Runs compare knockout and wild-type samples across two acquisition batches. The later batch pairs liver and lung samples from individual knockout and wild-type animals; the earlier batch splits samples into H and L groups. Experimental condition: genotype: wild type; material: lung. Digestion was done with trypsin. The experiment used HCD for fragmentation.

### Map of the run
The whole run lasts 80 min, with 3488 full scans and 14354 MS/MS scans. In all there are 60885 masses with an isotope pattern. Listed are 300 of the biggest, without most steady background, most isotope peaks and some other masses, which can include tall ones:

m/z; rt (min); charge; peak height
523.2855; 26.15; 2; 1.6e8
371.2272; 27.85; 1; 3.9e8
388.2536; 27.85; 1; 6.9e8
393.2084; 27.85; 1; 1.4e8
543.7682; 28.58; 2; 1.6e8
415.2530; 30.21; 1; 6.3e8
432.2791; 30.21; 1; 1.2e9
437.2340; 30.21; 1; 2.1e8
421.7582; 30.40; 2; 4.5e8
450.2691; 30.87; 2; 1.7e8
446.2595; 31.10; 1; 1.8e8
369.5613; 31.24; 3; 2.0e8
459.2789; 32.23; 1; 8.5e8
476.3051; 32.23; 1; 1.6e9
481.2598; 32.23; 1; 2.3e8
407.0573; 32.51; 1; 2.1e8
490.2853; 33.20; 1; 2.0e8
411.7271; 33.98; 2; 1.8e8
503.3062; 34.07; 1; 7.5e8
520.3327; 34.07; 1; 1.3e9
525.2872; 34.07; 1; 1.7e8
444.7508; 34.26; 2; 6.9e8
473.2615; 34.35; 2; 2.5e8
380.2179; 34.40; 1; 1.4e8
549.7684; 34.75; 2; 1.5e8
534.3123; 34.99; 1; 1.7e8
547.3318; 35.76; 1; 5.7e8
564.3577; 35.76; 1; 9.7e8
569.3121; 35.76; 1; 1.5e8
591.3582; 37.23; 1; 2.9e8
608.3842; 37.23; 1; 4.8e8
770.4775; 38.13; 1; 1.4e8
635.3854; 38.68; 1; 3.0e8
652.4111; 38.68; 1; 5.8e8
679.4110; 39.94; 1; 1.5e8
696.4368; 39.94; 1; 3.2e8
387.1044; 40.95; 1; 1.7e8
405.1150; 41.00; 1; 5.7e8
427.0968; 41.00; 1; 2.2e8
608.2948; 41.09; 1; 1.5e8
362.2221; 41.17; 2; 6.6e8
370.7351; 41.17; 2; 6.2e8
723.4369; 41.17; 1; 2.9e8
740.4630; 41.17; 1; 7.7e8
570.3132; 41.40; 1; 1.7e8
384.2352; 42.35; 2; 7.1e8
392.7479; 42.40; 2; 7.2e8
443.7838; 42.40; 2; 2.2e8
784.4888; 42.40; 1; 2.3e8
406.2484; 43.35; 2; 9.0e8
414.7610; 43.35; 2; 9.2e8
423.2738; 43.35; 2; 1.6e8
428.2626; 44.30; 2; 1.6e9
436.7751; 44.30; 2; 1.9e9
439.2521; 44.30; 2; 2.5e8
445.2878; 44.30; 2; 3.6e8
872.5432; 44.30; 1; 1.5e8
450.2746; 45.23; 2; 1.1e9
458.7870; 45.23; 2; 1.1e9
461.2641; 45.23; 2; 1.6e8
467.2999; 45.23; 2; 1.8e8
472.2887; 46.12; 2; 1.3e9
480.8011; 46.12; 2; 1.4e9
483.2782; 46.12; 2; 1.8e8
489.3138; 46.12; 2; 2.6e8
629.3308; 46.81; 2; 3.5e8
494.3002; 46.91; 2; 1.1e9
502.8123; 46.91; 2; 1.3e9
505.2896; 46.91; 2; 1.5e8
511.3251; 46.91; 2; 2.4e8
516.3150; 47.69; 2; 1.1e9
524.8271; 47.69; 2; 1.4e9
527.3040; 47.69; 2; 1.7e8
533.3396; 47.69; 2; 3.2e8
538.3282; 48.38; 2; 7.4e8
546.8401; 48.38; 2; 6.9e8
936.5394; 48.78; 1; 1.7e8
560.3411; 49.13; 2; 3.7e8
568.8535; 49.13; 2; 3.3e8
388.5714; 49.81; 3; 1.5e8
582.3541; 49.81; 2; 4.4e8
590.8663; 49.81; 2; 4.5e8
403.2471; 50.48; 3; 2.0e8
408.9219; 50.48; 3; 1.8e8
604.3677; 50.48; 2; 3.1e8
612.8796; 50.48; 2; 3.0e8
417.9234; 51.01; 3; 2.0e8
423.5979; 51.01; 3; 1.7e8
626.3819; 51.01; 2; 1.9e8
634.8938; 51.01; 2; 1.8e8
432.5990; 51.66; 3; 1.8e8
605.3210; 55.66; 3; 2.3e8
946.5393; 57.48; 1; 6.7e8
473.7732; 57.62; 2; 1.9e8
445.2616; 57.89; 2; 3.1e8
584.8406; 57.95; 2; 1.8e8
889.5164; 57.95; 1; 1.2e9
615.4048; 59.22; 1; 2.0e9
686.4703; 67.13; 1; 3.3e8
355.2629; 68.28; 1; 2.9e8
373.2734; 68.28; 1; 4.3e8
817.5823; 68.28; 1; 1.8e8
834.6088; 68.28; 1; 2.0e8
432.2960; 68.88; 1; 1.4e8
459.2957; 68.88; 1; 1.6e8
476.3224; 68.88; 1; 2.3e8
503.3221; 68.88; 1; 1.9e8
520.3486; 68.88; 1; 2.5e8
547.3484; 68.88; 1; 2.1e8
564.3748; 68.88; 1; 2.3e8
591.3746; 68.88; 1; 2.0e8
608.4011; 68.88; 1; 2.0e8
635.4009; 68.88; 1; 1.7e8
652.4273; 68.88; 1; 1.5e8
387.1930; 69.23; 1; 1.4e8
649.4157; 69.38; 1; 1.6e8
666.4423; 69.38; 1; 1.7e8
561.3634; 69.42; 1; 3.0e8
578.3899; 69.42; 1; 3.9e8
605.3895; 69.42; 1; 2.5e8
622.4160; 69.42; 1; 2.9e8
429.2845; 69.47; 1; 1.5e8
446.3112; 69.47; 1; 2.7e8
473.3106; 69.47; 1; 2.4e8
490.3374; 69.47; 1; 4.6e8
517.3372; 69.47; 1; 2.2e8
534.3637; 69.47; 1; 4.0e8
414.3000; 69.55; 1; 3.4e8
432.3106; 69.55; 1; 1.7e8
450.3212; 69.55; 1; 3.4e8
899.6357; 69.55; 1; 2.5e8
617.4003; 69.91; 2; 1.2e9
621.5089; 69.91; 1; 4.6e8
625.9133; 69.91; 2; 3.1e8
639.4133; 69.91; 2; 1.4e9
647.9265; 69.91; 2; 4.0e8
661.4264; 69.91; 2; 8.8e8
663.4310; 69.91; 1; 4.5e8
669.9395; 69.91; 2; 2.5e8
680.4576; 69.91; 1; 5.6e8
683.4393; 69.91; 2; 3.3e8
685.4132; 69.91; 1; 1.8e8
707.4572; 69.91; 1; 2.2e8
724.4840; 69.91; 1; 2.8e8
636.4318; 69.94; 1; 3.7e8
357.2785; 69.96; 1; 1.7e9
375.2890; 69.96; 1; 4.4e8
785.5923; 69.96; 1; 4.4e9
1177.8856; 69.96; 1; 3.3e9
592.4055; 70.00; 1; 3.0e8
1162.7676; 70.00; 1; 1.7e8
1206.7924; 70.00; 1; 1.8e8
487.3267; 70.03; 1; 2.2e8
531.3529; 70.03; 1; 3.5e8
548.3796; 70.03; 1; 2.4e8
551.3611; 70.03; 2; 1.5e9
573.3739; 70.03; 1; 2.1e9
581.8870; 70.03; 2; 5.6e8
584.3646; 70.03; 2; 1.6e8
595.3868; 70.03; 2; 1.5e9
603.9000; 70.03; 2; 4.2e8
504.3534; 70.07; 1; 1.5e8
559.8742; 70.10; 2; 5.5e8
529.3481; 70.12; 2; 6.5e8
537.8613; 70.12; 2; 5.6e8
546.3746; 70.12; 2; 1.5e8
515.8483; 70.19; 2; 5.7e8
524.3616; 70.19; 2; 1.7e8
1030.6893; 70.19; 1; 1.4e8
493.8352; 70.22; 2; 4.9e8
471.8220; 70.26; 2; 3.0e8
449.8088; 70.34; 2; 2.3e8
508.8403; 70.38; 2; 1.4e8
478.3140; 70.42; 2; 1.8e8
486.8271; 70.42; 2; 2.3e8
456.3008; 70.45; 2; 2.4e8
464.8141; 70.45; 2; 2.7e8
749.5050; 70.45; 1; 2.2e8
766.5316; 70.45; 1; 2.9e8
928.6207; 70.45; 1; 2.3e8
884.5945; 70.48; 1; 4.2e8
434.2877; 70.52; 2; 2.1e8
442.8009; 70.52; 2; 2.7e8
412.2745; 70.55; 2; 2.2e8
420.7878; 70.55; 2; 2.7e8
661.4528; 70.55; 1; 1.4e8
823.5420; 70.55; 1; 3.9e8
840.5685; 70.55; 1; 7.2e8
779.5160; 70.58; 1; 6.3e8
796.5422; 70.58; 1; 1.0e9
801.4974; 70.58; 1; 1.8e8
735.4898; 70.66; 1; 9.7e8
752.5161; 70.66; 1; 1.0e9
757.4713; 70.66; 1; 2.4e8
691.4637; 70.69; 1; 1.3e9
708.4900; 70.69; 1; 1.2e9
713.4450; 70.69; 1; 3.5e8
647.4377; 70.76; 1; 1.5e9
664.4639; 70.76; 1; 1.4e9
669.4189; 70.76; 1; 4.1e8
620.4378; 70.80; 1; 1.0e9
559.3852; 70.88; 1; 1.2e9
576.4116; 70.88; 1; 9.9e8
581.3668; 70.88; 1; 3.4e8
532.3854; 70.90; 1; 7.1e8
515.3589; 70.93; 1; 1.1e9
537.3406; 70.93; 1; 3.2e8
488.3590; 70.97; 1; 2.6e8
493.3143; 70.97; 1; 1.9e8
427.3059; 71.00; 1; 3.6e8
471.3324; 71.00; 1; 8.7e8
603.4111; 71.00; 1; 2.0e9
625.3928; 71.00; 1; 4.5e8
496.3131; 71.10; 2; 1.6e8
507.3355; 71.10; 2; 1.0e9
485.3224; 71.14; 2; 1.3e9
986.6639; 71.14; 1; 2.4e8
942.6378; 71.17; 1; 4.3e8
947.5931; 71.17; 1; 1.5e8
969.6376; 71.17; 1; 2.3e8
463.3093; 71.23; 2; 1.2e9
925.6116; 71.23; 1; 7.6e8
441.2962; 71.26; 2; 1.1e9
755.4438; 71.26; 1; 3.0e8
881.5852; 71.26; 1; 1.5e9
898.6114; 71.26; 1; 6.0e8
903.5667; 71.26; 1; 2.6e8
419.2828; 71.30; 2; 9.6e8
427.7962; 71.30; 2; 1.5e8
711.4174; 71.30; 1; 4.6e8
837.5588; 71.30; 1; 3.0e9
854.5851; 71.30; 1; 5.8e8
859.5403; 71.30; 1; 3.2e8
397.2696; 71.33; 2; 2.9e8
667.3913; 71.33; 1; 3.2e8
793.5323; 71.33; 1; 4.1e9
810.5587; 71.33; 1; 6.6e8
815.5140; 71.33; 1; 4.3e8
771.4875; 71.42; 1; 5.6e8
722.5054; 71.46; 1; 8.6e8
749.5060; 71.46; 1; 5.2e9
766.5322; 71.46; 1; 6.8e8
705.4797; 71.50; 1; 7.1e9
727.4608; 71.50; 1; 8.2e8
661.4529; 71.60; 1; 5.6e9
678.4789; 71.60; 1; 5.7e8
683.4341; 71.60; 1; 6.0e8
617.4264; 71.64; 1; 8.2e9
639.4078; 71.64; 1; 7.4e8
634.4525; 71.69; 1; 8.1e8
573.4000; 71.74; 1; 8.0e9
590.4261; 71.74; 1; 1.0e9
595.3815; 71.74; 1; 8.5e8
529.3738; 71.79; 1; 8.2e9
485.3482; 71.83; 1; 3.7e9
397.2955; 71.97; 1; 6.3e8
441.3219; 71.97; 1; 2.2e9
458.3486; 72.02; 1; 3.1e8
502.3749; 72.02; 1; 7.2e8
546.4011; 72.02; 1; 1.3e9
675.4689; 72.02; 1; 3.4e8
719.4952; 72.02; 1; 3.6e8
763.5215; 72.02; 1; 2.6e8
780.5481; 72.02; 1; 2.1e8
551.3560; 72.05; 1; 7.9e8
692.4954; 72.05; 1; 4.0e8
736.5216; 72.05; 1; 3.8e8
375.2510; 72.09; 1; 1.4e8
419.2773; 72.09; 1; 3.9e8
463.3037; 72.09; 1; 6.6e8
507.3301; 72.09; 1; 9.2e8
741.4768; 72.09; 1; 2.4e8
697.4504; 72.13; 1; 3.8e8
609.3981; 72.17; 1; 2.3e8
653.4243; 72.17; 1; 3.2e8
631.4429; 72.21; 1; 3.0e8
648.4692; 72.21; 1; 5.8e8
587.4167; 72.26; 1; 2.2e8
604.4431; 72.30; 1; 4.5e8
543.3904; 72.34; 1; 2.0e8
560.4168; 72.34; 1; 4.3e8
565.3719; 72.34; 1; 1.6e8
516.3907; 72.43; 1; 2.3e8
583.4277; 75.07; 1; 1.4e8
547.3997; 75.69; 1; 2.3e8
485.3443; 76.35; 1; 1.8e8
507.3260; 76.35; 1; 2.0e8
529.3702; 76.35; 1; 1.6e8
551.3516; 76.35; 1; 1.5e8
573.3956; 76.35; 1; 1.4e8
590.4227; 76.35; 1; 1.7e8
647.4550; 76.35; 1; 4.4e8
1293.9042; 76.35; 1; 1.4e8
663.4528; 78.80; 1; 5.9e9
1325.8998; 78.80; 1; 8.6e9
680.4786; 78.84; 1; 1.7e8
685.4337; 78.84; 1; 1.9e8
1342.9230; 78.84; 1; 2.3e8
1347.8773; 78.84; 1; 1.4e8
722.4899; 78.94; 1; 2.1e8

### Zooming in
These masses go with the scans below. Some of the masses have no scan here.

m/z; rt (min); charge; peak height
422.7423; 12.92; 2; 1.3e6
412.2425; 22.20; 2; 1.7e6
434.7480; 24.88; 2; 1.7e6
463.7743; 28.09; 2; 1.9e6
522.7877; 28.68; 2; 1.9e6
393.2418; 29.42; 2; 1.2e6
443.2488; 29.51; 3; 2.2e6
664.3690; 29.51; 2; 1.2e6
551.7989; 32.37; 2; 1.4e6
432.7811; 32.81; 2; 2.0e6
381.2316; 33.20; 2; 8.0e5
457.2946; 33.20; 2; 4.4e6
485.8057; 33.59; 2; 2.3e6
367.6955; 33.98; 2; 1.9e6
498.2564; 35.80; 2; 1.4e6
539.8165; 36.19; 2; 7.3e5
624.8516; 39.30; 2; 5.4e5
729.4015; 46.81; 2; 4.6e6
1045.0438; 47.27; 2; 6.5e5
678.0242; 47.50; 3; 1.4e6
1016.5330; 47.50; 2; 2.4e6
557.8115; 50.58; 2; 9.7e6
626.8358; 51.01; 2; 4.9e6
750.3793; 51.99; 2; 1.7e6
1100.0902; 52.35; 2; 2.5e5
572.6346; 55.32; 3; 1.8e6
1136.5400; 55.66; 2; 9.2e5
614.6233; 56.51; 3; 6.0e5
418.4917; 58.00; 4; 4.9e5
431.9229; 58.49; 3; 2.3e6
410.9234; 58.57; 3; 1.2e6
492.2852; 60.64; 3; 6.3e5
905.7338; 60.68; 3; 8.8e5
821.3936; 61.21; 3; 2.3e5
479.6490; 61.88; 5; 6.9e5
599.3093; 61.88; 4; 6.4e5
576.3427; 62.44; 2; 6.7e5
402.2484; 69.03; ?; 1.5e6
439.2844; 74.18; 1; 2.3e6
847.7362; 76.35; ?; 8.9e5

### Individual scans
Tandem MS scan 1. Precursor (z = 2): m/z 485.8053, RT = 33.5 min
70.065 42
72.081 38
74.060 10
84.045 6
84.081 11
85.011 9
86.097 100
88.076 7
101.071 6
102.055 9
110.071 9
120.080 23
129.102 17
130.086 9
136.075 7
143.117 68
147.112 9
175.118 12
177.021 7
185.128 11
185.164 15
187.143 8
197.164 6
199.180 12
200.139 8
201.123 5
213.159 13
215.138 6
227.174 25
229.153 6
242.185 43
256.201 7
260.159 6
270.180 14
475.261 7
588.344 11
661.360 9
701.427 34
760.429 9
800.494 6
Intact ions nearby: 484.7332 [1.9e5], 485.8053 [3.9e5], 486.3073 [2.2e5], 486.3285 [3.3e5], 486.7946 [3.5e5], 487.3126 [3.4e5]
Fragment assignments:
m/z 175.12: y(1) +R
m/z 475.26: y(5)
m/z 588.34: y(6) +I
m/z 701.43: y(7) +I
m/z 800.49: y(8) +V
m/z 270.18: b(2) +[+57.0215]-LV
m/z 143.12: a(1)
m/z 242.19: a(2)
m/z 185.16: int VI-CO
m/z 187.14: int IT-CO
m/z 199.18: int II-CO
m/z 213.16: int VI
m/z 215.14: int IT
m/z 227.17: int II
m/z 72.08: V immonium
m/z 74.06: T immonium
m/z 86.10: L/I immonium
Proposed peptides:
  [+57.0215]-LVIITAGAR (85%)
  anything else (15%)

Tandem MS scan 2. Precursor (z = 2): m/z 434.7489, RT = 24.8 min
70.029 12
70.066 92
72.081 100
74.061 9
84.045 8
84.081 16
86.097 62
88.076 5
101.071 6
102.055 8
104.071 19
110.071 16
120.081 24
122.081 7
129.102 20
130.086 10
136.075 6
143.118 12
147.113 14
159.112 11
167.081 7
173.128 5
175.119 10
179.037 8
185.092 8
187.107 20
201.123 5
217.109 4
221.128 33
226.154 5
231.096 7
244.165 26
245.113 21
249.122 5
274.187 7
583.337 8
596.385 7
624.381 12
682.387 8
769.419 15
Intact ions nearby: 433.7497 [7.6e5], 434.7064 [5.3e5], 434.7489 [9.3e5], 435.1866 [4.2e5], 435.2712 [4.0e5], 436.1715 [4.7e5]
Fragment assignments:
m/z 245.11: y(2) +PE
m/z 682.39: y(6)
m/z 769.42: y(7) +S
m/z 187.11: b(2) +VS
m/z 624.38: b(6)
m/z 159.11: a(2)
m/z 596.39: a(6)
m/z 173.13: int SI-CO
m/z 201.12: int SI
m/z 70.07: P immonium
m/z 72.08: V immonium
m/z 84.05: E-H2O immonium
m/z 86.10: L/I immonium
m/z 102.06: E immonium
Proposed peptides:
  VSIRPAPE (25%)
  anything else (75%)

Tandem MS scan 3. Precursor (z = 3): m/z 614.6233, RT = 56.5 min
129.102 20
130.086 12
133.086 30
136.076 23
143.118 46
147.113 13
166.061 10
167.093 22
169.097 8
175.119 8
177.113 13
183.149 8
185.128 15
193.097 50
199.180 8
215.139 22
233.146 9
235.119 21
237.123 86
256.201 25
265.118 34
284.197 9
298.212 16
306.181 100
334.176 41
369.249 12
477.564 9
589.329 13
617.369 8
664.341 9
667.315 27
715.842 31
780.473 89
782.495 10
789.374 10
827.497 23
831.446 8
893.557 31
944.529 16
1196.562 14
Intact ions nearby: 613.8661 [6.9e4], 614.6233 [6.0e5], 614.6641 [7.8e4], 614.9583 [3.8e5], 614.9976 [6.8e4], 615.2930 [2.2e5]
Fragment assignments:
m/z 147.11: y(1) +K
m/z 589.33: y(6)
m/z 1196.56: y(11)
m/z 667.32: y(12)++ +H
m/z 715.84: y(13)++ +P
m/z 477.56: y(13)+++
m/z 789.37: y(14)++ +F
m/z 265.12: b(2) +TY
m/z 129.10: y(1)-H2O
m/z 130.09: y(1)-NH3
m/z 237.12: a(2)
m/z 136.08: Y immonium
Proposed peptides:
  TYFPHFDVSHGSAQVK plus a sodium ion in place of a proton (+21.982 Da), site not determined (40%)
  anything else (60%)

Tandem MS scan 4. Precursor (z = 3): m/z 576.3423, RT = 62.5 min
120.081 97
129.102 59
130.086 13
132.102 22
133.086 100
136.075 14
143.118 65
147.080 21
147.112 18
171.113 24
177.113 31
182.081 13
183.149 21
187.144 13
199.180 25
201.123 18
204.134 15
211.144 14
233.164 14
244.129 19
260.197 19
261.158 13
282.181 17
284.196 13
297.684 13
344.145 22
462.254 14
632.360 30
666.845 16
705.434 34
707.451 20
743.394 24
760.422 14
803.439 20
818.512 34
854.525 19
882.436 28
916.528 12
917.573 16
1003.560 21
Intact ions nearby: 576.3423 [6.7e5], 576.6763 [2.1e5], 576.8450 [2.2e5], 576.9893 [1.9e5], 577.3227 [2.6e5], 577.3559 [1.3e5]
Fragment assignments:
m/z 147.11: y(1) +K
m/z 260.20: y(2) +L
m/z 462.25: y(4) +SD
m/z 632.36: y(6) +GL
m/z 760.42: y(7) +Q
m/z 297.68: b(6)++
m/z 707.45: b(7) +I
m/z 854.53: b(8) +F
m/z 129.10: y(1)-H2O
m/z 130.09: y(1)-NH3
m/z 743.39: y(7)-NH3
m/z 1003.56: y(9)-NH3
m/z 282.18: int PIA
m/z 120.08: F immonium
Proposed peptides:
  SKPIAPIFLQGLSDLK (98%)

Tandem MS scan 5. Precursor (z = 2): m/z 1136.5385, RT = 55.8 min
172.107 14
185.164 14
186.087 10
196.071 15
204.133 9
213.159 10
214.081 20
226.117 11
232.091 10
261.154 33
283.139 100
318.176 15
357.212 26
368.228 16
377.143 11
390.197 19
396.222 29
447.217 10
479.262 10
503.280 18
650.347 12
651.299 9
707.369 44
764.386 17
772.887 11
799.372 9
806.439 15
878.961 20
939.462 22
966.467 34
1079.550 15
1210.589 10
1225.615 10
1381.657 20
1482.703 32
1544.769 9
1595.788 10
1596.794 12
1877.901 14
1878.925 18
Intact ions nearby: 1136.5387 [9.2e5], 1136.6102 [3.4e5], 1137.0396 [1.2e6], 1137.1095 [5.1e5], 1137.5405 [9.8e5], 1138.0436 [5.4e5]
Fragment assignments:
m/z 204.13: y(2) +GK
m/z 261.15: y(3) +G
m/z 390.20: y(4) +E
m/z 503.28: y(5) +L
m/z 650.35: y(6) +F
m/z 707.37: y(7) +G
m/z 806.44: y(8) +V
m/z 966.47: y(9) +C[+57.0215]
m/z 1079.55: y(10) +I
m/z 1210.59: y(11) +M
m/z 1381.66: y(13) +GN
m/z 1482.70: y(14) +T
m/z 1595.79: y(15) +I
m/z 1877.90: y(18) +PGQ
m/z 939.46: y(18)++
m/z 232.09: b(2) +[+57.0215]-SS
m/z 214.08: b(2)-H2O
m/z 377.14: b(3)-H2O
m/z 186.09: int GQ
m/z 283.14: int PGQ
m/z 396.22: int PGQI
m/z 1596.79: y(15) isotope
Proposed peptides:
  [+57.0215]-SSYPGQITGNMIC[+57.0215]VGFLEGGK (70%)
  anything else (30%)

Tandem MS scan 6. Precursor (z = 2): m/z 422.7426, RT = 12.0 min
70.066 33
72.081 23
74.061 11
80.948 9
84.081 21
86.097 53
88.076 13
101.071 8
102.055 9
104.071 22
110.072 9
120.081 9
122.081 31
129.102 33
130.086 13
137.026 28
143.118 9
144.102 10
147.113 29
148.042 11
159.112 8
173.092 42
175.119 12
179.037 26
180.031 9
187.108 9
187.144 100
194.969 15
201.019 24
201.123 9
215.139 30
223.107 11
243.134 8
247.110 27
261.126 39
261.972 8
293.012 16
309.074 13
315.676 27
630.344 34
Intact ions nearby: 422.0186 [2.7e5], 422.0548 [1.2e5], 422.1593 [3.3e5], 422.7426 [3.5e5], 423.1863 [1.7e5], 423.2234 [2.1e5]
Fragment assignments: -
Proposed peptides: no peptide assigned

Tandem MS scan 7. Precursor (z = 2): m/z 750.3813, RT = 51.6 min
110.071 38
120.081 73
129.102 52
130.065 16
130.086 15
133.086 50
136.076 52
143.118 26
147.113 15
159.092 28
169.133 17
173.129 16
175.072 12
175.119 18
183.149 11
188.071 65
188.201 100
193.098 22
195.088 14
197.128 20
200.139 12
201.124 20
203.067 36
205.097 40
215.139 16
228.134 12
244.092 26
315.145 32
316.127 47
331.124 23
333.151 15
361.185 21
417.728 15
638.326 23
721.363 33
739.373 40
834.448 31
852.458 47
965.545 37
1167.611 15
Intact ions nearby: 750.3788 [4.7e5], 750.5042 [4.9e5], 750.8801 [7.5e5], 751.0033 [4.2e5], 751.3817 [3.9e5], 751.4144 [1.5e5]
Fragment assignments:
m/z 205.10: y(1) +W
m/z 195.09: b(2) +HG
m/z 638.33: b(7)
m/z 739.37: b(8) +T
m/z 852.46: b(9) +L
m/z 965.55: b(10) +I
m/z 1167.61: b(12) +SD
m/z 315.15: y(2)-H2O
m/z 316.13: y(2)-NH3
m/z 721.36: b(8)-H2O
m/z 361.19: b(8)-H2O++
m/z 834.45: b(9)-H2O
m/z 417.73: b(9)-H2O++
m/z 331.12: int SDQ
m/z 110.07: H immonium
m/z 159.09: W immonium
Proposed peptides:
  HGLTTGATLISDQW (99%)

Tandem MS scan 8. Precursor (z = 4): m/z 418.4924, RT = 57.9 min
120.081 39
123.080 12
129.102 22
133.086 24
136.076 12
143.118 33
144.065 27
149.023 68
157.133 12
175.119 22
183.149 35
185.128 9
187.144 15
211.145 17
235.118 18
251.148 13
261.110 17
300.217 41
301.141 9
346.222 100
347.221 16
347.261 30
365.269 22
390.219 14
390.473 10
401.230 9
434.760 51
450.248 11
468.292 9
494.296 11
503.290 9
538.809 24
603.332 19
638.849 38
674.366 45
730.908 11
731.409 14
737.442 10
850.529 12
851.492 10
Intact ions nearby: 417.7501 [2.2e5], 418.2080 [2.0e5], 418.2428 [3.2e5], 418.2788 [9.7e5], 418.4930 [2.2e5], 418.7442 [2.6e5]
Fragment assignments:
m/z 175.12: y(1) +R
m/z 468.29: y(4) +PPV
m/z 434.76: y(7)++ +PFR
m/z 503.29: y(8)++ +H
m/z 538.81: y(9)++ +A
m/z 603.33: y(10)++ +Q[+0.9840]
m/z 638.85: y(11)++ +A
m/z 674.37: y(12)++ +A
m/z 730.91: y(13)++ +L
m/z 390.22: y(14)++++ +P
m/z 211.15: b(2) +LP
m/z 851.49: y(7)-NH3
m/z 183.15: a(2)
m/z 401.23: int PFR
m/z 120.08: F immonium
m/z 390.47: y(14)++++ isotope
m/z 731.41: y(13)++ isotope
Proposed peptides:
  LPLAAQ[+0.9840]AHPFRPPVR (99%)

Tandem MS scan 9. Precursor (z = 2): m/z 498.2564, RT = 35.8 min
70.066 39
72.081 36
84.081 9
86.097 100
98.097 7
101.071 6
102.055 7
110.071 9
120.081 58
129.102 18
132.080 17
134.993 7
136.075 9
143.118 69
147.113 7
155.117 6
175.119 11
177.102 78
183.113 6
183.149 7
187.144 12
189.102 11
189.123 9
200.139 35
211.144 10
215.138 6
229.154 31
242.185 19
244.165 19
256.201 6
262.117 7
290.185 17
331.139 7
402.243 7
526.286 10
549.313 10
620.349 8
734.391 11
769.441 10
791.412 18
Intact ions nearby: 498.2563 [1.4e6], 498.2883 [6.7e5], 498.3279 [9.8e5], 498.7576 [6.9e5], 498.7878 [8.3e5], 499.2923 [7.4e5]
Fragment assignments:
m/z 175.12: y(1) +R
m/z 402.24: y(3) +LN
m/z 549.31: y(4) +F
m/z 620.35: y(5) +A
m/z 734.39: y(6) +N
m/z 791.41: y(7) +G
m/z 262.12: b(2) +[+57.0215]-FG
m/z 177.10: a(1)
m/z 86.10: L/I immonium
m/z 120.08: F immonium
Proposed peptides:
  [+57.0215]-FGNAFLNR (70%)
  anything else (30%)

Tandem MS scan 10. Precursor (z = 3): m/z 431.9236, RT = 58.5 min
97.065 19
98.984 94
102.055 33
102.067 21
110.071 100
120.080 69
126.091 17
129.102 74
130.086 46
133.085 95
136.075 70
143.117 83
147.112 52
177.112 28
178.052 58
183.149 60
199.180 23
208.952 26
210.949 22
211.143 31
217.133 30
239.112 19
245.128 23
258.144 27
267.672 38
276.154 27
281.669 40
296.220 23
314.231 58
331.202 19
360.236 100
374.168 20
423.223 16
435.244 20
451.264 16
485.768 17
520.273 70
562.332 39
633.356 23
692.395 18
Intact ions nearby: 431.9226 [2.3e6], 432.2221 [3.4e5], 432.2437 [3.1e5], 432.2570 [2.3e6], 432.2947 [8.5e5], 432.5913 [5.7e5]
Fragment assignments:
m/z 147.11: y(1) +K
m/z 276.15: y(2) +E
m/z 423.22: y(3) +F
m/z 520.27: y(4) +P
m/z 633.36: y(5) +L
m/z 435.24: y(7)++ +HV
m/z 485.77: y(8)++ +T
m/z 211.14: b(2) +PL
m/z 562.33: b(5) +ITH
m/z 281.67: b(5)++
m/z 331.20: b(6)++ +V
m/z 129.10: y(1)-H2O
m/z 130.09: y(1)-NH3
m/z 258.14: y(2)-H2O
m/z 183.15: a(2)
m/z 374.17: int PFE
m/z 451.26: int ITHV
m/z 102.06: E immonium
m/z 110.07: H immonium
m/z 120.08: F immonium
Proposed peptides:
  PLITHVLPFEK (99%)

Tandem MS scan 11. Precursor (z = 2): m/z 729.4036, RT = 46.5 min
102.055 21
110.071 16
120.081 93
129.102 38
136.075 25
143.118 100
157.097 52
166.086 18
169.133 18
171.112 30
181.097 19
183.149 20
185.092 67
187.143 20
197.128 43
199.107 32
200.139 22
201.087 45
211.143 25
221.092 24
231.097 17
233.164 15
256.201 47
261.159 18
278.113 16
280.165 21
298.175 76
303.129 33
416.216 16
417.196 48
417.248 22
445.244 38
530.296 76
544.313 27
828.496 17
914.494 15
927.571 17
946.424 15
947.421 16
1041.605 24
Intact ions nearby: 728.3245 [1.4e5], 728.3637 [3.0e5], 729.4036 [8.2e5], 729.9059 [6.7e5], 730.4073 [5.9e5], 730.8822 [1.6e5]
Fragment assignments:
m/z 417.20: y(4)
m/z 914.49: y(9)
m/z 185.09: b(2) +SP
m/z 298.18: b(3) +L
m/z 445.24: b(4) +F
m/z 544.31: b(5) +V
m/z 828.50: b(8) +GKV
m/z 927.57: b(9) +V
m/z 1041.61: b(10) +N
m/z 201.09: y(2)-H2O
m/z 280.17: b(3)-H2O
m/z 157.10: a(2)
m/z 417.25: a(4)
m/z 120.08: F immonium
Proposed peptides:
  SPLFVGKVVNPTQ[+0.9840]A (95%)

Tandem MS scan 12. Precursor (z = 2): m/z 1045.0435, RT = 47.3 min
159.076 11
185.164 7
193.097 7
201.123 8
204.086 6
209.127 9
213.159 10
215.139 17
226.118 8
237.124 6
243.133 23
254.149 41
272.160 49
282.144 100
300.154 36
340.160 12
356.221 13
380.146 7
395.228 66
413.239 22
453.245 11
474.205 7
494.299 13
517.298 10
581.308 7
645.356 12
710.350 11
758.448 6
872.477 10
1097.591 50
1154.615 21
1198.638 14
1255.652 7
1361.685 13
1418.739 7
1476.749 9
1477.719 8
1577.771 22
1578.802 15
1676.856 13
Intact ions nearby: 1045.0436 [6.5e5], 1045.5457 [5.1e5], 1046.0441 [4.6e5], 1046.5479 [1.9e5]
Fragment assignments:
m/z 517.30: y(4)
m/z 645.36: y(5) +Q
m/z 758.45: y(6) +L
m/z 872.48: y(7) +N
m/z 1097.59: y(9) +PQ
m/z 1198.64: y(10) +T
m/z 1361.69: y(11) +Y
m/z 1476.75: y(12) +D
m/z 1577.77: y(13) +T
m/z 1676.86: y(14) +V
m/z 300.15: b(2) +E[+57.0215]I
m/z 413.24: b(3) +I
m/z 282.14: b(2)-H2O
m/z 395.23: b(3)-H2O
m/z 494.30: b(4)-H2O
m/z 159.08: a(1)
m/z 272.16: a(2)
m/z 185.16: int IV-CO
m/z 201.12: int VT
m/z 213.16: int IV
m/z 215.14: int EL-CO
m/z 226.12: int PQ
m/z 243.13: int EL
m/z 340.16: int PQN
m/z 380.15: int TDY
m/z 453.25: int PQNL
m/z 710.35: int PQNLQE
Proposed peptides:
  E[+57.0215]IIVTDYTPQNLQELQK (30%)
  [+57.0215]-EIIVTDYTPQNLQELQK (15%)
  anything else (55%)
The site of the modification is ambiguous.

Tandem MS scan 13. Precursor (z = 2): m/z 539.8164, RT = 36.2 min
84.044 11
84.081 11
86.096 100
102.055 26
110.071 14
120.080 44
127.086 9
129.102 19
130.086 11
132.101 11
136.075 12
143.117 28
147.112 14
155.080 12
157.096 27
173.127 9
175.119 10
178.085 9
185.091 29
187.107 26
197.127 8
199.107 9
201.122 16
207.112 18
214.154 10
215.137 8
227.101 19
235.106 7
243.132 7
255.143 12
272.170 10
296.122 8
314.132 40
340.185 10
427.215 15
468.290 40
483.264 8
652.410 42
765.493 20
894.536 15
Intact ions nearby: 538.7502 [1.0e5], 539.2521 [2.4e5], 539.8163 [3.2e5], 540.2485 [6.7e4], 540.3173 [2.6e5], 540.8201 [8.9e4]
Fragment assignments:
m/z 175.12: y(1) +R
m/z 272.17: y(2) +P
m/z 468.29: y(4) +PV
m/z 652.41: y(6) +LA
m/z 765.49: y(7) +L
m/z 894.54: y(8) +E
m/z 185.09: b(2) +SP
m/z 314.13: b(3) +E
m/z 427.22: b(4) +L
m/z 255.14: y(2)-NH3
m/z 296.12: b(3)-H2O
m/z 157.10: a(2)
m/z 197.13: int PV
m/z 199.11: int PE-CO
m/z 215.14: int EL-CO
m/z 227.10: int PE
m/z 243.13: int EL
m/z 340.19: int PEL
m/z 84.04: E-H2O immonium
m/z 86.10: L/I immonium
m/z 102.06: E immonium
Proposed peptides:
  SPELLAPVPR (99%)

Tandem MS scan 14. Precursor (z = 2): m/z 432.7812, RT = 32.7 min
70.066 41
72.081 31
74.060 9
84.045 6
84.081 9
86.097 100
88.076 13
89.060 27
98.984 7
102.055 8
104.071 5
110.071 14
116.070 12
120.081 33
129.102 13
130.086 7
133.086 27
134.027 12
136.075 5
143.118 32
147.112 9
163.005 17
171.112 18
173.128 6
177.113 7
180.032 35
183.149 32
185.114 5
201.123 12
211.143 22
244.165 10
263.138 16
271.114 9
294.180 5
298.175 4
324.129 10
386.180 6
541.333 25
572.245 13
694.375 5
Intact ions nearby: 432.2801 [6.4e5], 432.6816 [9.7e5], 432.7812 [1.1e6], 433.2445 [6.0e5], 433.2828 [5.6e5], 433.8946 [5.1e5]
Fragment assignments:
m/z 147.11: y(1) +K
m/z 244.17: y(2) +P
m/z 541.33: y(5) +PVT
m/z 211.14: b(2) +IP
m/z 129.10: y(1)-H2O
m/z 130.09: y(1)-NH3
m/z 183.15: a(2)
m/z 173.13: int VT-CO
m/z 201.12: int VT
m/z 298.18: int PVT
m/z 70.07: P immonium
m/z 72.08: V immonium
m/z 74.06: T immonium
m/z 84.08: K-NH3 immonium
m/z 86.10: L/I immonium
Proposed peptides:
  IPIPVTPK (60%)
  anything else (40%)

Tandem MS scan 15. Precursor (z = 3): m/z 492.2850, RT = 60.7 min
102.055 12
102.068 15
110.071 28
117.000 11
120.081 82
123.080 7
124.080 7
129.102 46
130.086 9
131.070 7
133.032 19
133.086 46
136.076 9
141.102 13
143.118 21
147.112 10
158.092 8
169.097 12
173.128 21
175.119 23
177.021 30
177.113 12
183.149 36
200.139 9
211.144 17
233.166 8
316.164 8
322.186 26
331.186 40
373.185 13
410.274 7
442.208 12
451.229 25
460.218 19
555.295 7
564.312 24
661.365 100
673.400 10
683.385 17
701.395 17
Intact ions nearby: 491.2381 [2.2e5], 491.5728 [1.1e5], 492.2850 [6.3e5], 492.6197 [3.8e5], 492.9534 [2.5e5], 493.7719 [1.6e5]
Fragment assignments:
m/z 175.12: y(1) +R
m/z 322.19: y(2) +F
m/z 451.23: y(3) +E
m/z 564.31: y(4) +I
m/z 661.37: y(5) +P
m/z 331.19: y(5)++
m/z 410.27: b(4)
m/z 701.40: b(7) +FGS
m/z 158.09: y(1)-NH3
m/z 683.39: b(7)-H2O
m/z 673.40: a(7)
m/z 141.10: int PA-CO
m/z 169.10: int PA
m/z 183.15: int IP-CO
m/z 211.14: int IP
m/z 316.16: int PAF
m/z 373.19: int PAFG
m/z 460.22: int PAFGS
m/z 102.06: E immonium
m/z 120.08: F immonium
Proposed peptides:
  KIPAFGSIPIEFR (99%)

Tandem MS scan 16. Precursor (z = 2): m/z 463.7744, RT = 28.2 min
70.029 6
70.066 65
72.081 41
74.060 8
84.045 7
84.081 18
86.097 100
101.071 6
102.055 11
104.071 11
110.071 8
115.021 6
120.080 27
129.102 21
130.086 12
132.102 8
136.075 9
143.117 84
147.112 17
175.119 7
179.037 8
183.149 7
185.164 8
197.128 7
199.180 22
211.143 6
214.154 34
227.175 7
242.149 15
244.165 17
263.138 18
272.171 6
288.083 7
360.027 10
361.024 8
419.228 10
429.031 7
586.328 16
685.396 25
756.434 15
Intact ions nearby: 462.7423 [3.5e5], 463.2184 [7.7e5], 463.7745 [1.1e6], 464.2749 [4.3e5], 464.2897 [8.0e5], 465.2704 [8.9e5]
Fragment assignments:
m/z 175.12: y(1) +R
m/z 272.17: y(2) +P
m/z 586.33: y(5) +SQV
m/z 685.40: y(6) +V
m/z 756.43: y(7) +A
m/z 242.15: b(2) +[+57.0215]-LA
m/z 143.12: a(1)
m/z 214.15: a(2)
m/z 197.13: int VP
m/z 70.07: P immonium
m/z 72.08: V immonium
m/z 84.05: Q-NH3 immonium
m/z 86.10: L/I immonium
m/z 101.07: Q immonium
Proposed peptides:
  [+57.0215]-LAVSQVPR (70%)
  anything else (30%)

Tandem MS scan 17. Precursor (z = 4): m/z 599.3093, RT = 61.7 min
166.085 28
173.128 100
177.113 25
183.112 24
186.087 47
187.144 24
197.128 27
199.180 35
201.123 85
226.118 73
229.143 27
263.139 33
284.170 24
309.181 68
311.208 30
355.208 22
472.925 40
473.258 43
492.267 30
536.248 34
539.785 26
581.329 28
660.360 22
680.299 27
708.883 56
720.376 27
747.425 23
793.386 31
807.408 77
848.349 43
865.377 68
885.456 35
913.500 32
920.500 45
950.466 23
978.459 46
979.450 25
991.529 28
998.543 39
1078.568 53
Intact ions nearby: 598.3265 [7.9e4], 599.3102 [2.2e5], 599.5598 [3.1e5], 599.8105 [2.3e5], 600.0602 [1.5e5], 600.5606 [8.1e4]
Fragment assignments:
m/z 284.17: y(2) +HK
m/z 355.21: y(3) +A
m/z 492.27: y(4) +H
m/z 720.38: y(6) +DL
m/z 807.41: y(7) +S
m/z 920.50: y(8) +L
m/z 991.53: y(9) +A
m/z 1078.57: y(10) +S
m/z 539.79: y(10)++
m/z 660.36: y(13)++ +GAL
m/z 708.88: y(14)++ +P
m/z 472.93: y(14)+++
m/z 186.09: b(2) +AN
m/z 865.38: b(9)
m/z 978.46: b(10) +L
m/z 848.35: b(9)-NH3
m/z 950.47: a(10)
m/z 173.13: int LS-CO
m/z 183.11: int LS-H2O
m/z 201.12: int LS
m/z 226.12: int PGA
m/z 473.26: y(14)+++ isotope
Proposed peptides:
  ANAAGHLDDLPGALSALSDLHAHK (99%)

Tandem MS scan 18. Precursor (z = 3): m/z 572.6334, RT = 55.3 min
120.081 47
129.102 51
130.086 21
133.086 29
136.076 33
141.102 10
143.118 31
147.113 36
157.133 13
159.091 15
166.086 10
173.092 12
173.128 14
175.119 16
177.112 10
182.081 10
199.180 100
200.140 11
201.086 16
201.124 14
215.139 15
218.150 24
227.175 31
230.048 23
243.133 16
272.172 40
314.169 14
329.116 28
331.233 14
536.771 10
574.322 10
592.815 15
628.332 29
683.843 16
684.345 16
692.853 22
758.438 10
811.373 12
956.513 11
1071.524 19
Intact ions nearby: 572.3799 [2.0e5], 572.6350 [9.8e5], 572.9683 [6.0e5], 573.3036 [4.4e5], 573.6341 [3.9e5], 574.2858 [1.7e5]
Fragment assignments:
m/z 147.11: y(1) +K
m/z 218.15: y(2) +A
m/z 331.23: y(3) +I
m/z 574.32: y(5) +QD
m/z 758.44: y(7) +LA
m/z 227.18: b(2) +LL
m/z 129.10: y(1)-H2O
m/z 130.09: y(1)-NH3
m/z 200.14: y(2)-H2O
m/z 201.12: y(2)-NH3
m/z 628.33: y(6)-NH3
m/z 199.18: a(2)
m/z 314.17: int LEA
Proposed peptides:
  LLEALDDM[+57.0215]LAQDIAK (15%)
  LLEALD[+57.0215]DMLAQDIAK (5%)
  LLEALDD[+57.0215]MLAQDIAK (5%)
  anything else (75%)
The site of the modification is ambiguous.

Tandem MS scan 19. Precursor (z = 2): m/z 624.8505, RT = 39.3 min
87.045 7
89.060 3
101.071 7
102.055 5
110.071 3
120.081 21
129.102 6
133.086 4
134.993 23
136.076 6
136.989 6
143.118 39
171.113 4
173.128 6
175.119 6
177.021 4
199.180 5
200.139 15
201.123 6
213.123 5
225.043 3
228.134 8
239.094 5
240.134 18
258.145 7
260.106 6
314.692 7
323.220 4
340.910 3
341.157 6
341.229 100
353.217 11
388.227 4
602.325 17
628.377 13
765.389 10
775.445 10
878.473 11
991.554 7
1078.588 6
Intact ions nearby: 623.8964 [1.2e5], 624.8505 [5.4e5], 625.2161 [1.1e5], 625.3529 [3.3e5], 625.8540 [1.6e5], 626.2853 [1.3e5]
Fragment assignments:
m/z 175.12: y(1) +R
m/z 602.33: y(6)
m/z 765.39: y(7) +Y
m/z 878.47: y(8) +L
m/z 991.55: y(9) +I
m/z 1078.59: y(10) +S
m/z 171.11: b(1) +[+57.0215]-L
m/z 258.15: b(2) +S
m/z 240.13: b(2)-H2O
m/z 353.22: b(3)-H2O
m/z 143.12: a(1)
m/z 136.08: Y immonium
Proposed peptides:
  [+57.0215]-LSILYPATTGR (85%)
  anything else (15%)

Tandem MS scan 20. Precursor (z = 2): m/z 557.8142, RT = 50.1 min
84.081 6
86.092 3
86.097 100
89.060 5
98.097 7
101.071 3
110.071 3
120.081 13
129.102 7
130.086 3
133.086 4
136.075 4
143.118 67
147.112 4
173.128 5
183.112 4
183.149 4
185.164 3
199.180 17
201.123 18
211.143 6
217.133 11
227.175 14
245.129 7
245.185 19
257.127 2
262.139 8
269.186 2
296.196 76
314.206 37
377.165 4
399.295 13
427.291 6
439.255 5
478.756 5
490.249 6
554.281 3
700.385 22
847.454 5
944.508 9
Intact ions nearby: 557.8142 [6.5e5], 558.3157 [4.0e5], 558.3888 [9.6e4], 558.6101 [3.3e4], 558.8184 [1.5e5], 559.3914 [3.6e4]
Fragment assignments:
m/z 147.11: y(1) +K
m/z 262.14: y(2) +D
m/z 377.17: y(3) +D
m/z 490.25: y(4) +I
m/z 700.39: y(6) +PI
m/z 847.45: y(7) +F
m/z 944.51: y(8) +P
m/z 129.10: y(1)-H2O
m/z 130.09: y(1)-NH3
m/z 143.12: a(1)
m/z 183.15: int PI-CO
m/z 199.18: int II-CO
m/z 211.14: int PI
m/z 217.13: int PF-CO
m/z 227.18: int II
m/z 245.13: int PF
m/z 439.26: int PIID
m/z 554.28: int PIIDD
m/z 84.08: K-NH3 immonium
m/z 86.10: L/I immonium
m/z 120.08: F immonium
Proposed peptides:
  [+57.0215]-LPFPIIDDK (40%)
  anything else (60%)

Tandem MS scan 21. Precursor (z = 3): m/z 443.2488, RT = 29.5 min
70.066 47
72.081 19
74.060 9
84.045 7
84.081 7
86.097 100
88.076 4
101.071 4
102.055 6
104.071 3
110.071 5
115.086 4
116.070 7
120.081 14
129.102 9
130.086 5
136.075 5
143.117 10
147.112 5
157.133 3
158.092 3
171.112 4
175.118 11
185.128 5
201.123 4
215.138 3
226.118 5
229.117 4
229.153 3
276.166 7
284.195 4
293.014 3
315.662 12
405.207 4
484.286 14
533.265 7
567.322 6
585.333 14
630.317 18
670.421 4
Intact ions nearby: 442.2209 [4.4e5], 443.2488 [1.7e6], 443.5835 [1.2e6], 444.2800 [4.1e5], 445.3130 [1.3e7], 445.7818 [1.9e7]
Fragment assignments:
m/z 175.12: y(1) +R
m/z 276.17: y(2) +T
m/z 405.21: y(3) +E
m/z 533.27: y(4) +Q
m/z 630.32: y(5) +P
m/z 315.66: y(5)++
m/z 484.29: b(4)
m/z 585.33: b(5) +T
m/z 158.09: y(1)-NH3
m/z 567.32: b(5)-H2O
m/z 215.14: int TL
m/z 226.12: int PQ
m/z 70.07: P immonium
m/z 72.08: V immonium
m/z 74.06: T immonium
m/z 84.05: E-H2O immonium
m/z 86.10: L/I immonium
m/z 101.07: Q immonium
m/z 102.06: E immonium
Proposed peptides:
  RLVDTLPQETR (99%)

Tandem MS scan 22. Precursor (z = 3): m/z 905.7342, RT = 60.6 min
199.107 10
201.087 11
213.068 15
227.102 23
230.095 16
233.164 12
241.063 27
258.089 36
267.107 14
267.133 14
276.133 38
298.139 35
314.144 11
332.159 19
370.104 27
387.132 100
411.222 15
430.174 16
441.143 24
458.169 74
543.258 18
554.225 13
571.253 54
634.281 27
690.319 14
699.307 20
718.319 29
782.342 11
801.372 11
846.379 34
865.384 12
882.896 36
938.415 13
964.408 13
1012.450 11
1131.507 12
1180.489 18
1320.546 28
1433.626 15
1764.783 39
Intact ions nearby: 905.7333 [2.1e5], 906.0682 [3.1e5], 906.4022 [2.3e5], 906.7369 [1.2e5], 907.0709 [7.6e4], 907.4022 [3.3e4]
Fragment assignments:
m/z 690.32: y(5)
m/z 865.38: b(7)
Proposed peptides:
  SAYEEQ[+0.9840]RVKDM[+15.9949]DLWEQQEEER (25%)
  SAYEEQRVKDM[+15.9949]DLWEQ[+0.9840]QEEER (10%)
  MQRAQEEYERDHC[+57.0215]SGSHGGGGLPR with an M+1 precursor (10%)
  SAYEEQRVKDM[+15.9949]DLWEQQ[+0.9840]EEER (10%)
  anything else (45%)

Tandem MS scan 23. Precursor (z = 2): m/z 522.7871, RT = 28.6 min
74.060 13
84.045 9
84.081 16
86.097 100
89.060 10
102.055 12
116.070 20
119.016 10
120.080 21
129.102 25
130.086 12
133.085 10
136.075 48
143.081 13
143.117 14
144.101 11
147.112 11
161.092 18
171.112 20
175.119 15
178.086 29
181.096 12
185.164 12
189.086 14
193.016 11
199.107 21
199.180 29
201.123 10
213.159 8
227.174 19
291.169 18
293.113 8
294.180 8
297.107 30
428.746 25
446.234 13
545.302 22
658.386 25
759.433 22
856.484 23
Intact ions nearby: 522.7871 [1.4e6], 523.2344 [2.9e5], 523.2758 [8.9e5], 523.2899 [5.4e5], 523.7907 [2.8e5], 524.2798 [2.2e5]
Fragment assignments:
m/z 175.12: y(1) +R
m/z 446.23: y(4) +EAA
m/z 545.30: y(5) +V
m/z 658.39: y(6) +L
m/z 759.43: y(7) +T
m/z 856.48: y(8) +P
m/z 428.75: y(8)++
m/z 189.09: b(2) +ST
m/z 161.09: a(2)
m/z 74.06: T immonium
m/z 84.05: E-H2O immonium
m/z 86.10: L/I immonium
m/z 102.06: E immonium
Proposed peptides:
  STPTLVEAAR (99%)

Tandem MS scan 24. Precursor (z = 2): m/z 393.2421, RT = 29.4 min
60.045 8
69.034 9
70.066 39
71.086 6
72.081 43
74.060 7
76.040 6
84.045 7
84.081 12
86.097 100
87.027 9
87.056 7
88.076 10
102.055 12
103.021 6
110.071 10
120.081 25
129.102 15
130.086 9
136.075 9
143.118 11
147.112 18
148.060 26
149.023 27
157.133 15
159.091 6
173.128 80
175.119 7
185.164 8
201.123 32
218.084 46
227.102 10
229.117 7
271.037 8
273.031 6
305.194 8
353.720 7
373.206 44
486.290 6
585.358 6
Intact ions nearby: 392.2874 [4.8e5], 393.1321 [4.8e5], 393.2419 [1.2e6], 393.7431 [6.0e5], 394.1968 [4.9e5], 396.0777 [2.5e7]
Fragment assignments:
m/z 147.11: y(1) +K
m/z 373.21: y(3) +PE
m/z 486.29: y(4) +I
m/z 585.36: y(5) +V
m/z 201.12: b(2) +SL
m/z 129.10: y(1)-H2O
m/z 130.09: y(1)-NH3
m/z 60.05: a(1)
m/z 173.13: a(2)
m/z 227.10: int PE
m/z 70.07: P immonium
m/z 72.08: V immonium
m/z 84.05: E-H2O immonium
m/z 84.08: K-NH3 immonium
m/z 86.10: L/I immonium
m/z 102.06: E immonium
Proposed peptides:
  SLVIPEK (90%)

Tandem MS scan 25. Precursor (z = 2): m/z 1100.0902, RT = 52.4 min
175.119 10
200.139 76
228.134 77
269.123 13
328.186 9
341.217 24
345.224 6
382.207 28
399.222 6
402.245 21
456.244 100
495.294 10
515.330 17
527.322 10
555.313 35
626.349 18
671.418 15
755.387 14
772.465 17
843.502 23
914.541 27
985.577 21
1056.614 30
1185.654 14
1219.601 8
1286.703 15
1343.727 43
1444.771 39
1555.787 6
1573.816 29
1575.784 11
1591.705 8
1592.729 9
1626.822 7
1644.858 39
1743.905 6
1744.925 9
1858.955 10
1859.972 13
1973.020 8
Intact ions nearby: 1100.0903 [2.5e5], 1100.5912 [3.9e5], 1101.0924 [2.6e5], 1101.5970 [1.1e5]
Fragment assignments:
m/z 175.12: y(1) +R
m/z 345.22: y(3) +GI
m/z 402.25: y(4) +G
m/z 515.33: y(5) +I
m/z 671.42: y(7) +GV
m/z 772.47: y(8) +T
m/z 843.50: y(9) +A
m/z 914.54: y(10) +A
m/z 985.58: y(11) +A
m/z 1056.61: y(12) +A
m/z 1185.65: y(13) +E
m/z 1286.70: y(14) +T
m/z 1343.73: y(15) +G
m/z 1444.77: y(16) +T
m/z 1573.82: y(17) +E
m/z 1644.86: y(18) +A
m/z 1743.91: y(19) +V
m/z 1858.96: y(20) +D
m/z 228.13: b(2) +[+57.0215]-AV
m/z 341.22: b(3) +L
m/z 456.24: b(4) +D
m/z 555.31: b(5) +V
m/z 626.35: b(6) +A
m/z 755.39: b(7) +E
m/z 200.14: a(2)
m/z 328.19: int VLD
m/z 399.22: int LDVA
m/z 1859.97: y(20) isotope
Proposed peptides:
  [+57.0215]-AVLDVAETGTEAAAATGVIGGIR (75%)
  anything else (25%)

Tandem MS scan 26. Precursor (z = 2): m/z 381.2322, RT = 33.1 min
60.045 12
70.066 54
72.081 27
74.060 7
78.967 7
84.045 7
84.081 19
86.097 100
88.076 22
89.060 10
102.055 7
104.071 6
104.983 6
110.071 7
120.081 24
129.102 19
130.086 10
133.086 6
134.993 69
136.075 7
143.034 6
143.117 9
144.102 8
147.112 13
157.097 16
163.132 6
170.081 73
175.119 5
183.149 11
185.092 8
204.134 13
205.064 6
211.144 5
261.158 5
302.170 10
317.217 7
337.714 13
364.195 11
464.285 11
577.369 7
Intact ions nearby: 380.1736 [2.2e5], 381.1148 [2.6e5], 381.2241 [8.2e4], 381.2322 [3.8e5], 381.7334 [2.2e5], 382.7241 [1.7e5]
Fragment assignments:
m/z 147.11: y(1) +K
m/z 204.13: y(2) +G
m/z 317.22: y(3) +L
m/z 464.29: y(4) +F
m/z 577.37: y(5) +I
m/z 337.71: y(6)++ +P
m/z 185.09: b(2) +SP
m/z 129.10: y(1)-H2O
m/z 130.09: y(1)-NH3
m/z 60.05: a(1)
m/z 157.10: a(2)
m/z 183.15: int PI-CO
m/z 211.14: int PI
m/z 261.16: int IF
m/z 70.07: P immonium
m/z 84.08: K-NH3 immonium
m/z 86.10: L/I immonium
m/z 120.08: F immonium
Proposed peptides:
  SPIFLGK (99%)

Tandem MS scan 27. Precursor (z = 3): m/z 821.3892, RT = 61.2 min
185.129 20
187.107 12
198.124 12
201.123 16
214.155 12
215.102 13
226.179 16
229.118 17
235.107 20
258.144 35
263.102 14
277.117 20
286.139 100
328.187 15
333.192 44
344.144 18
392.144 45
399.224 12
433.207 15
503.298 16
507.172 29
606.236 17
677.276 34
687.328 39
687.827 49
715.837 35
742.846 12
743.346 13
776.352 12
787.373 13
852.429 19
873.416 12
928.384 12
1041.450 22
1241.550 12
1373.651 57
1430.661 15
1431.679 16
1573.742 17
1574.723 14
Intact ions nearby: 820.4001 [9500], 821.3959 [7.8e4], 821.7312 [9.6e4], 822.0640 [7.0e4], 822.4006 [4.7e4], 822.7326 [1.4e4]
Fragment assignments:
m/z 333.19: y(2) +WK
m/z 503.30: y(4) +GI
m/z 852.43: y(7) +SFD
m/z 1373.65: y(12)
m/z 687.33: y(12)++
m/z 1573.74: y(14) +AE
m/z 787.37: y(14)++
m/z 286.14: b(2) +[+57.0215]-ID
m/z 433.21: b(3) +F
m/z 677.28: b(5) +ED
m/z 776.35: b(6) +V
m/z 742.85: y(13)-H2O++
m/z 743.35: y(13)-NH3++
m/z 258.14: a(2)
m/z 185.13: int IA
m/z 187.11: int DV-CO
m/z 215.10: int DV
m/z 235.11: int SF
m/z 263.10: int DF
m/z 277.12: int FE
m/z 328.19: int DVI
m/z 344.14: int EDV
m/z 392.14: int DFE
m/z 399.22: int DVIA
m/z 507.17: int DFED
m/z 687.83: y(12)++ isotope
Proposed peptides:
  [+57.0215]-IDFEDVIAEPEGTHSFDGIWK (40%)
  anything else (60%)

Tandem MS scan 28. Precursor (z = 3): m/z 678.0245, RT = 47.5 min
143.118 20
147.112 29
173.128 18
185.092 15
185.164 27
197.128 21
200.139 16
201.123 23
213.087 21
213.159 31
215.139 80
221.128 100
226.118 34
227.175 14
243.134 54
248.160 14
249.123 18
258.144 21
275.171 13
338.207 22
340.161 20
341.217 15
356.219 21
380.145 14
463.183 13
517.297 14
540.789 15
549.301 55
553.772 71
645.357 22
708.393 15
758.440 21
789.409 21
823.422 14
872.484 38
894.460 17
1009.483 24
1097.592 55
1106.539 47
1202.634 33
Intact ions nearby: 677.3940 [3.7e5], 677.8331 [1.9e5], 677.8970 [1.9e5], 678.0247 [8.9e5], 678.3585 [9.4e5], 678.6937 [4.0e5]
Fragment assignments:
m/z 147.11: y(1) +K
m/z 275.17: y(2) +Q
m/z 517.30: y(4) +EL
m/z 645.36: y(5) +Q
m/z 758.44: y(6) +L
m/z 872.48: y(7) +N
m/z 1097.59: y(9) +PQ
m/z 549.30: y(9)++
m/z 243.13: b(2) +EI
m/z 356.22: b(3) +I
m/z 258.14: y(2)-NH3
m/z 540.79: y(9)-NH3++
m/z 338.21: b(3)-H2O
m/z 215.14: a(2)
m/z 173.13: int VT-CO
m/z 185.16: int IV-CO
m/z 201.12: int VT
m/z 213.16: int IV
m/z 226.12: int PQ
m/z 227.18: int II
m/z 340.16: int PQN
m/z 380.15: int TDY
Proposed peptides:
  EIIVTDYTPQNLQELQK (99%)

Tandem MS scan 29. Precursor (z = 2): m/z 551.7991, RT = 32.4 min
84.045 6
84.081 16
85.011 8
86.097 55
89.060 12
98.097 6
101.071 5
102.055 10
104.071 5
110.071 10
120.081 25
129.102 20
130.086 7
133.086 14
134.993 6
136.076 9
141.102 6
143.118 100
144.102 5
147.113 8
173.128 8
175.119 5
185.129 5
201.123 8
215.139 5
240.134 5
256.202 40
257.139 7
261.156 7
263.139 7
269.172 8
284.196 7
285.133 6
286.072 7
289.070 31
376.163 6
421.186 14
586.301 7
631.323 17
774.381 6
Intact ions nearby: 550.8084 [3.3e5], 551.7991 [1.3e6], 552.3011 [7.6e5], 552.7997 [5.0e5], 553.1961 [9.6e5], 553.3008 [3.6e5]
Fragment assignments:
m/z 175.12: y(1) +R
m/z 631.32: y(5)
m/z 284.20: b(2) +[+57.0215]-LL
m/z 143.12: a(1)
m/z 256.20: a(2)
m/z 215.14: int LT
m/z 84.05: E-H2O immonium
m/z 86.10: L/I immonium
m/z 102.06: E immonium
Proposed peptides:
  [+57.0215]-LLTSPMEVR (25%)
  anything else (75%)

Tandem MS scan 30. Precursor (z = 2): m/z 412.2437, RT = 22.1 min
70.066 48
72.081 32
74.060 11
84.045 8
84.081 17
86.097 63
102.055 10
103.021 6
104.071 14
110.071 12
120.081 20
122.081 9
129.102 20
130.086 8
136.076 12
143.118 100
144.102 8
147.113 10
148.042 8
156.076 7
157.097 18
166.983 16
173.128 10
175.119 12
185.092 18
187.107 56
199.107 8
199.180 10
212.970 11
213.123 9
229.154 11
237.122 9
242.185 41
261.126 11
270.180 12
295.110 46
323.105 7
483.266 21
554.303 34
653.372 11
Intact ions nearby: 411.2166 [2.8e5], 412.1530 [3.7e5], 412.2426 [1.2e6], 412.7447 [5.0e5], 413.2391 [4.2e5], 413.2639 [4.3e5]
Fragment assignments:
m/z 175.12: y(1) +R
m/z 483.27: y(5)
m/z 554.30: y(6) +A
m/z 653.37: y(7) +V
m/z 270.18: b(2) +[+57.0215]-IV
m/z 143.12: a(1)
m/z 242.19: a(2)
m/z 70.07: P immonium
m/z 72.08: V immonium
m/z 86.10: L/I immonium
Proposed peptides:
  [+57.0215]-IVAPPGGR (60%)
  anything else (40%)

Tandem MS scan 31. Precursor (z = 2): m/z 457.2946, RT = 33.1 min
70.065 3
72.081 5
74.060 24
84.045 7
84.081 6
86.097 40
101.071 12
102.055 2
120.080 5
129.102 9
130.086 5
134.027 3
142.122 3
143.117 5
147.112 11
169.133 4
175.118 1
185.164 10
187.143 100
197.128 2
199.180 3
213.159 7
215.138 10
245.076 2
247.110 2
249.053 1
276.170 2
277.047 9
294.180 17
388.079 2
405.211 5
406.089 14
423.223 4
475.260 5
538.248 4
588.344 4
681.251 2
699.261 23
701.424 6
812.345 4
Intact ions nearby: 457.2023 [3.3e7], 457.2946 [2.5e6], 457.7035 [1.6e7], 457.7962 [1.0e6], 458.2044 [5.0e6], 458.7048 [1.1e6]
Compared with scan 1, the neutral mass is about 57.02 Da lighter. Shared peaks include that scan's y(1), y(5), y(6) and y(7). Shifted by that mass: that scan's b(2) to 213.16.
Fragment assignments:
m/z 175.12: y(1) +R
m/z 475.26: y(5)
m/z 588.34: y(6) +I
m/z 701.42: y(7) +I
m/z 213.16: b(2) +LV
m/z 185.16: a(2)
m/z 72.08: V immonium
m/z 74.06: T immonium
m/z 86.10: L/I immonium
Proposed peptides:
  LVIITAGAR (95%)

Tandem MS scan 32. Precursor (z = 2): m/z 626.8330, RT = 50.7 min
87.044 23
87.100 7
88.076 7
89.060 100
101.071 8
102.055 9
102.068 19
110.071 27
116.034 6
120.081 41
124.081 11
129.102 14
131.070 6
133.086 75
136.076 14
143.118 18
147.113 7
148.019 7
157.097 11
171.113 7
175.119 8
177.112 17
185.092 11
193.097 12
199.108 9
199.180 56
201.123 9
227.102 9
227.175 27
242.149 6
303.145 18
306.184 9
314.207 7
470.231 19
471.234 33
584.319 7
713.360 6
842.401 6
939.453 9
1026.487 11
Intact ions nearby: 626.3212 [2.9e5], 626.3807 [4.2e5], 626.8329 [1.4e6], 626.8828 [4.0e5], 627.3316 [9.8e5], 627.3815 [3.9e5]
Fragment assignments:
m/z 303.15: y(2) +HF
m/z 471.23: y(4) +PA
m/z 584.32: y(5) +L
m/z 713.36: y(6) +E
m/z 842.40: y(7) +E
m/z 939.45: y(8) +P
m/z 470.23: y(8)++
m/z 1026.49: y(9) +S
m/z 227.18: b(2) +LI
m/z 314.21: b(3) +S
m/z 199.18: a(2)
m/z 102.06: E immonium
m/z 110.07: H immonium
m/z 120.08: F immonium
Proposed peptides:
  LISPEELPAHF (99%)

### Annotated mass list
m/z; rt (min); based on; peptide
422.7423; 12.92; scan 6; unknown
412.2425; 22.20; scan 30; [+57.0215]-IVAPPGGR (uncertain)
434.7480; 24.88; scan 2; VSIRPAPE (only a guess)
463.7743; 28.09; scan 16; [+57.0215]-LAVSQVPR (uncertain)
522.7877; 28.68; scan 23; STPTLVEAAR
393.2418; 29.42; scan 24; SLVIPEK
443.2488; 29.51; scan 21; RLVDTLPQETR
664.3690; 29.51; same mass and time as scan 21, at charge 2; RLVDTLPQETR
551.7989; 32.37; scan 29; [+57.0215]-LLTSPMEVR (only a guess)
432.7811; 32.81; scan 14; IPIPVTPK (uncertain)
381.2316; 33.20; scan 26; SPIFLGK
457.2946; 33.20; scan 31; LVIITAGAR
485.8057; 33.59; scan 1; [+57.0215]-LVIITAGAR
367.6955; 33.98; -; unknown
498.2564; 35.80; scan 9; [+57.0215]-FGNAFLNR (uncertain)
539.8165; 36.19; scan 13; SPELLAPVPR
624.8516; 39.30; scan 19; [+57.0215]-LSILYPATTGR
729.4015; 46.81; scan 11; SPLFVGKVVNPTQ[+0.9840]A
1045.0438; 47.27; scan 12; E[+57.0215]IIVTDYTPQNLQELQK (only a guess)
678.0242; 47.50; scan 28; EIIVTDYTPQNLQELQK
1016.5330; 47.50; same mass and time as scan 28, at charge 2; EIIVTDYTPQNLQELQK
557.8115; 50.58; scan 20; [+57.0215]-LPFPIIDDK (only a guess)
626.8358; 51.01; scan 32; LISPEELPAHF
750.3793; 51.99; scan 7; HGLTTGATLISDQW
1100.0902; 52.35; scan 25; [+57.0215]-AVLDVAETGTEAAAATGVIGGIR (uncertain)
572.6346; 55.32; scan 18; LLEALDDM[+57.0215]LAQDIAK (only a guess)
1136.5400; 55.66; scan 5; [+57.0215]-SSYPGQITGNMIC[+57.0215]VGFLEGGK (uncertain)
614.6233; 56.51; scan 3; TYFPHFDVSHGSAQVK plus a sodium ion in place of a proton (+21.982 Da), site not determined (only a guess)
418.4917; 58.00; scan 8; LPLAAQ[+0.9840]AHPFRPPVR
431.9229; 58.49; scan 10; PLITHVLPFEK
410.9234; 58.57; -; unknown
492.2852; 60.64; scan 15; KIPAFGSIPIEFR
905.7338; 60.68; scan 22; SAYEEQ[+0.9840]RVKDM[+15.9949]DLWEQQEEER (only a guess)
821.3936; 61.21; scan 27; [+57.0215]-IDFEDVIAEPEGTHSFDGIWK (only a guess)
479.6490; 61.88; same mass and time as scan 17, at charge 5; ANAAGHLDDLPGALSALSDLHAHK
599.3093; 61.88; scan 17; ANAAGHLDDLPGALSALSDLHAHK
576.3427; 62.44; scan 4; SKPIAPIFLQGLSDLK
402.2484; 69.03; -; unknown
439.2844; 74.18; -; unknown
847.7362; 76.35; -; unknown